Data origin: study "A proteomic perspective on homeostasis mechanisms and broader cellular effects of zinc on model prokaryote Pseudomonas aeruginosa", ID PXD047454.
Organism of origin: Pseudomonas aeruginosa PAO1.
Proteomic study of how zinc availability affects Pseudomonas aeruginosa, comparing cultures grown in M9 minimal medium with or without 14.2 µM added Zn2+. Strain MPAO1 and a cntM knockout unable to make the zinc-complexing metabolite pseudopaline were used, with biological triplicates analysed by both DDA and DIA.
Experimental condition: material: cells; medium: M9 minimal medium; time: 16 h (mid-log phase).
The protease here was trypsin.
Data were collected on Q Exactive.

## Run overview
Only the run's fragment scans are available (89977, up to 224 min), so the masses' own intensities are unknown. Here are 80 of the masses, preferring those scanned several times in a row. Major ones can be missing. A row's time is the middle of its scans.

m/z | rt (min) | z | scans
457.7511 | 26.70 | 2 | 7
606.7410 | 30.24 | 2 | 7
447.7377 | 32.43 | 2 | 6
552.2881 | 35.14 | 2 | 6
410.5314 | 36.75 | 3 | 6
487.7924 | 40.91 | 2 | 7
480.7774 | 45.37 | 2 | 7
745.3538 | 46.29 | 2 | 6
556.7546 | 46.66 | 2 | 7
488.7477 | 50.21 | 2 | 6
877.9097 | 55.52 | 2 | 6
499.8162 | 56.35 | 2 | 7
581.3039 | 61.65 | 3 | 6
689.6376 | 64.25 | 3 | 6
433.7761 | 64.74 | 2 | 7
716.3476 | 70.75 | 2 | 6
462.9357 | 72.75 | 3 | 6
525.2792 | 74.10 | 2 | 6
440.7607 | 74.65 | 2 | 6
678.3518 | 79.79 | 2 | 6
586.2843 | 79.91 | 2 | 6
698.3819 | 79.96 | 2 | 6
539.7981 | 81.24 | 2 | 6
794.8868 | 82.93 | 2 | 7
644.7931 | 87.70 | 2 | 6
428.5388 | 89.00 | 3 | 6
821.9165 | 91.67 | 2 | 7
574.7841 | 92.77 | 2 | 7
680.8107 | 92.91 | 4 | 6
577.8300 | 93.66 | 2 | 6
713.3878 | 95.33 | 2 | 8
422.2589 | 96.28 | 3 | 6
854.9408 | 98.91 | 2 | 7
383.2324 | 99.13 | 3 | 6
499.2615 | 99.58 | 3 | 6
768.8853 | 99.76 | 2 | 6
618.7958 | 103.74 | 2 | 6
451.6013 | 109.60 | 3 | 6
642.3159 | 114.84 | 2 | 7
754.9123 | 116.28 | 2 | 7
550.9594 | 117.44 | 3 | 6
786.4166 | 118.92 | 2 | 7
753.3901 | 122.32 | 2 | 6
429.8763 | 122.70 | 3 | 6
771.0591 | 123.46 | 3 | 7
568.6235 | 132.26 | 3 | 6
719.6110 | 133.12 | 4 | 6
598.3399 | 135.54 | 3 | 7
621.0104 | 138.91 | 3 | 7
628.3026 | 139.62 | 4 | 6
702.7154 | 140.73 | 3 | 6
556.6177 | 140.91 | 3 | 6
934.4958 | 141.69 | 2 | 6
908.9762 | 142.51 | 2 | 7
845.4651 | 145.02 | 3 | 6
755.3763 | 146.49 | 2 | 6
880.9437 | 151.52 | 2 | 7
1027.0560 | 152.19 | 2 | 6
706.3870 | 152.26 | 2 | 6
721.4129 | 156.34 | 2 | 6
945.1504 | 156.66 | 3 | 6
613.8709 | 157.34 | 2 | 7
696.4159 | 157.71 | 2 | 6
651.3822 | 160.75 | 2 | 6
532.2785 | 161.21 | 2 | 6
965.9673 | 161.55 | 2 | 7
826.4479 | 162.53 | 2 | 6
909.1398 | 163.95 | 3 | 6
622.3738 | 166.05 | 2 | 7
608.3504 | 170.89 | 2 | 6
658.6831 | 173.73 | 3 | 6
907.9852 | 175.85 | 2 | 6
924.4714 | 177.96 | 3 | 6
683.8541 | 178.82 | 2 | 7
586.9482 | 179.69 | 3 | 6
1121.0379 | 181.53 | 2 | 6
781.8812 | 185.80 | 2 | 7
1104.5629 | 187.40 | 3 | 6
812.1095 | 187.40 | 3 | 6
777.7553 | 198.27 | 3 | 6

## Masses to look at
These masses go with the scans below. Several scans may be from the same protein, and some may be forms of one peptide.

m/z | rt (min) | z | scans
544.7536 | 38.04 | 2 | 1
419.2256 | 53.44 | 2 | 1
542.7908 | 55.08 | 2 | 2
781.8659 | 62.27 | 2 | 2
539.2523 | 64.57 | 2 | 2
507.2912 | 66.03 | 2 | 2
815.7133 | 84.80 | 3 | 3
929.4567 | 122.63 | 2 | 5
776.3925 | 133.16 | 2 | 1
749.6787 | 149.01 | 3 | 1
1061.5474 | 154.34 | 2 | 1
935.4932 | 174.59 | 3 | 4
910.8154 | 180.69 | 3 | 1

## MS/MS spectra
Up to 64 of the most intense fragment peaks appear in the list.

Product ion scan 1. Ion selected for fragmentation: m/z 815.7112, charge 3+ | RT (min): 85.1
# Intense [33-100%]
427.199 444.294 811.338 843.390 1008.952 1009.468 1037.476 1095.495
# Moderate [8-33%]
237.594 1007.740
Proposed peptide: TGVNGPYAYRPGTQTAPEYSC[Carbamidomethyl]R
Chance of being right: 0.60
From: Type IV pilus biogenesis factor PilY1 (pilY1, Q9HVM8), if the peptide is right
Fragment ions:
  811.338 y6
  843.390 y14 2+
  1008.952 y17 2+
  1037.476 y18 2+

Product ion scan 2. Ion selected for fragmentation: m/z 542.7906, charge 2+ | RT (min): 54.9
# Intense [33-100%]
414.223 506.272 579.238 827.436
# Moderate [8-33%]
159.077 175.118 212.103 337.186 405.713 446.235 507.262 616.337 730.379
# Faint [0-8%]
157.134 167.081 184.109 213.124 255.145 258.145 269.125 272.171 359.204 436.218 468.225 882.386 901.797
Proposed peptide: TGVPNGLSSPR
Chance of being right: 0.99
From: Type IV pilus biogenesis factor PilY1 (pilY1, Q9HVM8)
Fragment ions:
  175.118 y1
  272.171 y2
  359.204 y3
  446.235 y4
  616.337 y6
  730.379 y7
  827.436 y8
  414.223 y8 2+
  159.077 b2
  258.145 b3
  255.145 y2-NH3
  405.713 y8-NH3 2+
  337.186 b4-H2O
  184.109 PN-CO internal
  212.103 PN internal
  269.125 PNG internal

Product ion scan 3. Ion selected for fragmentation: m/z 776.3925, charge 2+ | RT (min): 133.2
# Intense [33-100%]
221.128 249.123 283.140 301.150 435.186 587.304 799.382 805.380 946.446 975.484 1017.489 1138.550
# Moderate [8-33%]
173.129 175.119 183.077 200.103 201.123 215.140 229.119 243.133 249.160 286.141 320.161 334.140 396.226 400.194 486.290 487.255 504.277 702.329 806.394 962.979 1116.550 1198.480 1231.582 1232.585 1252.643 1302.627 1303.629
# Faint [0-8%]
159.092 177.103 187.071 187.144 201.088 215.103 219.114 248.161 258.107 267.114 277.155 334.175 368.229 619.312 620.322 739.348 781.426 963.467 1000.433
Proposed peptide: AQTLYGIWDQQTK
Chance of being right: 0.99
From: Type IV pilus biogenesis factor PilY1 (pilY1, Q9HVM8)
Fragment ions:
  248.161 y2
  504.277 y4
  619.312 y5
  805.380 y6
  975.484 y8
  1138.550 y9
  200.103 b2
  301.150 b3
  487.255 y4-NH3
  183.077 b2-NH3
  283.140 b3-H2O
  396.226 b4-H2O
  334.175 LYG internal
  159.092 immonium W
Likely co-fragmented peptide: TFADVAFPDGHAFR, charge 2, m/z 775.87; its peaks: y1 175.119, b2 249.123, b3 320.161, b4 435.186, y5 587.304, y6 702.329, y7 799.382, y8 946.446, y9 1017.489, y10 1116.550, y11 1231.582, y12 1302.627

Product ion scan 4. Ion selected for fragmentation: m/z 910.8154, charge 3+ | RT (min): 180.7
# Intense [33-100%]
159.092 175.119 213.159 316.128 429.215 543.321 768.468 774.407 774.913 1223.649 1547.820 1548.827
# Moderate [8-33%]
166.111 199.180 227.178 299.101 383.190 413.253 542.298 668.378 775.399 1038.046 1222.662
Proposed peptide: LLWEIGVDQEPDLGYSFPKPTVAR
Chance of being right: 0.90
From: Type IV pilus biogenesis factor PilY1 (pilY1, Q9HVM8)
Fragment ions:
  175.119 y1
  543.321 y5
  768.468 y7
  1222.662 y11
  668.378 y12 2+
  1547.820 y14
  774.407 y14 2+
  227.178 b2
  413.253 b3
  542.298 b4
  199.180 a2
  316.128 WE internal
  383.190 PDLG internal
  429.215 LWE internal
  159.092 immonium W
  1548.827 y14 iso1

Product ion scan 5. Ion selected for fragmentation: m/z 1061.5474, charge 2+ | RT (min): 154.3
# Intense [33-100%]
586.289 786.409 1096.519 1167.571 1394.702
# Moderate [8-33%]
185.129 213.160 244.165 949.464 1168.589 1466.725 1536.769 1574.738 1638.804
Proposed peptide: ALATQTAANLAFYSLPENAR
Chance of being right: 0.90
From: Type IV pilus biogenesis factor PilY1 (pilY1, Q9HVM8)
Fragment ions:
  586.289 y5
  786.409 y7
  949.464 y8
  1096.519 y9
  1167.571 y10
  1394.702 y12
  1536.769 y14
  185.129 b2

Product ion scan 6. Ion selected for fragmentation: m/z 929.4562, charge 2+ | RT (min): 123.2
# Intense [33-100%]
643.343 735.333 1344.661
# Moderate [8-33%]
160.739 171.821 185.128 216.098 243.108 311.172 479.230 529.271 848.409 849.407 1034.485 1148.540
Proposed peptide: IASQNPVNWLNNDGSTK
Chance of being right: 0.90
From: Type IV pilus biogenesis factor PilY1 (pilY1, Q9HVM8)
Fragment ions:
  735.333 y7
  848.409 y8
  1034.485 y9
  1148.540 y10
  1344.661 y12
  185.128 b2
  216.098 SQ internal
  243.108 QN internal
  311.172 NPV internal
  849.407 y8 iso1

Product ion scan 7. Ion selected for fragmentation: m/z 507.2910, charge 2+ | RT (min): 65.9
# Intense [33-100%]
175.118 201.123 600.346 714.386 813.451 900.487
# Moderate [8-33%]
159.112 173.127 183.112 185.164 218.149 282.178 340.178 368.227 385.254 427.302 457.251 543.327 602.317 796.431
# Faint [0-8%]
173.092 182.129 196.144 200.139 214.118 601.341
Proposed peptide: LSVNGGTPLR
Chance of being right: 0.99
From: Type IV pilus biogenesis factor PilY1 (pilY1, Q9HVM8)
Fragment ions:
  175.118 y1
  385.254 y3
  543.327 y5
  600.346 y6
  714.386 y7
  813.451 y8
  900.487 y9
  201.123 b2
  368.227 y3-NH3
  796.431 y8-NH3
  183.112 b2-H2O
  282.178 b3-H2O
  173.127 a2
  214.118 VN internal

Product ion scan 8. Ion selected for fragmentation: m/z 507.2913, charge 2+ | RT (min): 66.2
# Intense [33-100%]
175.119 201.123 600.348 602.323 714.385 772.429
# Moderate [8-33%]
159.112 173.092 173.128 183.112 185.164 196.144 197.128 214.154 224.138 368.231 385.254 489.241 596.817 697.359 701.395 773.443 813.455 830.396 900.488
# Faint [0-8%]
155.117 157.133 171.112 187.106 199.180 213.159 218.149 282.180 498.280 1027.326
The same precursor as scan 7 and at about the same time. Recurring here: that scan's b2, y1, y3, y6, y7, y8 and y9.
Proposed peptide: LSVNGGTPLR
Chance of being right: 0.99
From: Type IV pilus biogenesis factor PilY1 (pilY1, Q9HVM8)
Fragment ions:
  175.119 y1
  385.254 y3
  600.348 y6
  714.385 y7
  813.455 y8
  900.488 y9
  201.123 b2
  368.231 y3-NH3
  697.359 y7-NH3
  183.112 b2-H2O
  282.180 b3-H2O
  173.128 a2
  498.280 precursor-H2O 2+
  159.112 SV-CO internal
  187.106 SV internal

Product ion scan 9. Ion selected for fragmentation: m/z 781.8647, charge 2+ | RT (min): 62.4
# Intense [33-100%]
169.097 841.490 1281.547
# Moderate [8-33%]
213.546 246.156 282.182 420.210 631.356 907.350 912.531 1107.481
Proposed peptide: PAISSSLQEDDTGDK
Chance of being right: 0.90
From: Type IV pilus biogenesis factor PilY1 (pilY1, Q9HVM8)
Fragment ions:
  420.210 y4
  1107.481 y10
  1281.547 y12
  169.097 b2
  282.182 b3

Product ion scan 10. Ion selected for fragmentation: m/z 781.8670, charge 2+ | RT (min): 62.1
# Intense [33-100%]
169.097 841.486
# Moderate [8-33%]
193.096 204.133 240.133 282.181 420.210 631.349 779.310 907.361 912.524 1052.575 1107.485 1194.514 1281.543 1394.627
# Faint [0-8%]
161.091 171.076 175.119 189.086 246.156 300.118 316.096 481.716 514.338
The same precursor as scan 9 and at about the same time. Recurring here: that scan's b2, b3, y4, y10 and y12.
Proposed peptide: PAISSSLQEDDTGDK
Chance of being right: 0.90
From: Type IV pilus biogenesis factor PilY1 (pilY1, Q9HVM8)
Fragment ions:
  420.210 y4
  779.310 y7
  907.361 y8
  1107.485 y10
  1194.514 y11
  1281.543 y12
  1394.627 y13
  169.097 b2
  282.181 b3

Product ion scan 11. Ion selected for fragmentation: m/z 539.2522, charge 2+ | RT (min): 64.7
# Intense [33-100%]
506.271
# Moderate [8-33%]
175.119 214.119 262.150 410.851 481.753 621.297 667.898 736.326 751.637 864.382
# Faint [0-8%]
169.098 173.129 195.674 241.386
Proposed peptide: VNQDDPFSR
Chance of being right: 0.99
From: Type IV pilus biogenesis factor PilY1 (pilY1, Q9HVM8)
Fragment ions:
  175.119 y1
  262.150 y2
  506.271 y4
  621.297 y5
  736.326 y6
  864.382 y7
  214.119 b2

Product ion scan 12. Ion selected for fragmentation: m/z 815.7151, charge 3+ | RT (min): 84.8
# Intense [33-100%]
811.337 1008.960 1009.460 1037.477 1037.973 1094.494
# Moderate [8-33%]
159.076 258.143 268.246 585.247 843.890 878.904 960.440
Proposed peptide: TGVNGPYAYRPGTQTAPEYSC[Carbamidomethyl]R
Chance of being right: 0.90
From: Type IV pilus biogenesis factor PilY1 (pilY1, Q9HVM8)
Fragment ions:
  585.247 y4
  811.337 y6
  878.904 y15 2+
  960.440 y16 2+
  1008.960 y17 2+
  1037.477 y18 2+
  1094.494 y19 2+
  159.076 b2
  258.143 b3
  1009.460 y17 2+ iso1
  1037.973 y18 2+ iso1

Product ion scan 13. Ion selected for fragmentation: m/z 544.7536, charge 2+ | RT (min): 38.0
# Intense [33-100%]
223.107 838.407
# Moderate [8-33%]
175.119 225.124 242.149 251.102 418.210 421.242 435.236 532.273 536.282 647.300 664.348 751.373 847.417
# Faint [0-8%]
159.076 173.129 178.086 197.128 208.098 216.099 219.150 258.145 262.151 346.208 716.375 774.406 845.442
Proposed peptide: SYSSQTPYR
Chance of being right: 0.99
From: Type IV pilus biogenesis factor PilY1 (pilY1, Q9HVM8)
Fragment ions:
  175.119 y1
  435.236 y3
  536.282 y4
  664.348 y5
  751.373 y6
  838.407 y7
  251.102 b2
  418.210 y3-NH3
  223.107 a2
  216.099 SQ internal

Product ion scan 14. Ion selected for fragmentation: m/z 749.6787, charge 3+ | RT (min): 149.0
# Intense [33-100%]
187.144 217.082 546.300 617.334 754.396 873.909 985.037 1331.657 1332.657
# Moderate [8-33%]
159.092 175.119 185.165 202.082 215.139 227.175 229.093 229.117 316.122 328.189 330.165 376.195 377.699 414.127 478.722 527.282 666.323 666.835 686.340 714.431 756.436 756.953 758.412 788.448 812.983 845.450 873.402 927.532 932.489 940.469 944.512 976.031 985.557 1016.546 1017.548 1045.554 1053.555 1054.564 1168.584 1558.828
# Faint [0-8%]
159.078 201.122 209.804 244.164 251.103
Proposed peptide: ASNNDSNNVYDLWHAAVNSR
Chance of being right: 0.99
From: Type IV pilus biogenesis factor PilY1 (pilY1, Q9HVM8)
Fragment ions:
  175.119 y1
  376.195 y3
  546.300 y5
  617.334 y6
  754.396 y7
  377.699 y7 2+
  940.469 y8
  1053.555 y9
  527.282 y9 2+
  1168.584 y10
  1331.657 y11
  666.323 y11 2+
  159.078 b2
  316.122 SNN internal
  159.092 immonium W
  1332.657 y11 iso1

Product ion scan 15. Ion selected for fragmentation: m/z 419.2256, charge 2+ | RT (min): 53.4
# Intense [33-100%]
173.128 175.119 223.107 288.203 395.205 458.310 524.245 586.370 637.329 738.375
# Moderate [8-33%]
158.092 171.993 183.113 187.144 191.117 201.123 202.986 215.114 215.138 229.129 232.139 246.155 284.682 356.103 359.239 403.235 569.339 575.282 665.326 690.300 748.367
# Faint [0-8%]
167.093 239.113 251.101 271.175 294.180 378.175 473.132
Proposed peptide: VTIEYGR
Chance of being right: 0.99
From: Type IV pilus biogenesis factor PilY1 (pilY1, Q9HVM8)
Fragment ions:
  175.119 y1
  232.139 y2
  395.205 y3
  524.245 y4
  637.329 y5
  738.375 y6
  201.123 b2
  158.092 y1-NH3
  215.114 y2-NH3
  378.175 y3-NH3
  183.113 b2-H2O
  173.128 a2
  187.144 TI-CO internal
  215.138 TI internal

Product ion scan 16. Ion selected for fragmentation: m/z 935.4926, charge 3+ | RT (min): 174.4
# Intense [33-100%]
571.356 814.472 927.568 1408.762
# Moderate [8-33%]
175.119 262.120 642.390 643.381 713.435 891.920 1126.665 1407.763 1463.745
Proposed peptide: VSFGGQPLYSAVDSAGAAQAITAAPSLVR
Chance of being right: 0.90
From: Type IV pilus biogenesis factor PilY1 (pilY1, Q9HVM8)
Fragment ions:
  175.119 y1
  571.356 y5
  642.390 y6
  713.435 y7
  814.472 y8
  927.568 y9
  1126.665 y11
  262.120 FGG internal

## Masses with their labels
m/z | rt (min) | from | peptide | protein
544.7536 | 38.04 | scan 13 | SYSSQTPYR | pilY1
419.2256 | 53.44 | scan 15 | VTIEYGR | pilY1
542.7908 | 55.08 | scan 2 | TGVPNGLSSPR | pilY1
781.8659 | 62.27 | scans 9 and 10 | PAISSSLQEDDTGDK | pilY1
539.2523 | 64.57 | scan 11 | VNQDDPFSR | pilY1
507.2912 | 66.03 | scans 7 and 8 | LSVNGGTPLR | pilY1
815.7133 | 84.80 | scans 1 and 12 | TGVNGPYAYRPGTQTAPEYSC[Carbamidomethyl]R | pilY1
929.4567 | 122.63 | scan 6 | IASQNPVNWLNNDGSTK | pilY1
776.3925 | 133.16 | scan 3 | AQTLYGIWDQQTK | pilY1
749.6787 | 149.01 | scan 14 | ASNNDSNNVYDLWHAAVNSR | pilY1
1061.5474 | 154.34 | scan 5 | ALATQTAANLAFYSLPENAR | pilY1
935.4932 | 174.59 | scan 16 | VSFGGQPLYSAVDSAGAAQAITAAPSLVR | pilY1
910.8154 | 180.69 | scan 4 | LLWEIGVDQEPDLGYSFPKPTVAR | pilY1

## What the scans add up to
- Scans 2, 3, 4, 5, 6, 7, 8, 9, 10, 11, 12, 13, 14, 15 and 16: 13 peptides of Type IV pilus biogenesis factor PilY1 (pilY1, Q9HVM8). These scans cover residues 139-145, 201-220, 266-275, 288-309, 343-351, 447-466, 499-513, 770-793, 836-846, 878-886, 899-927, 956-968 and 1005-1021 of its 1161 residues. Scan 1 may belong here too.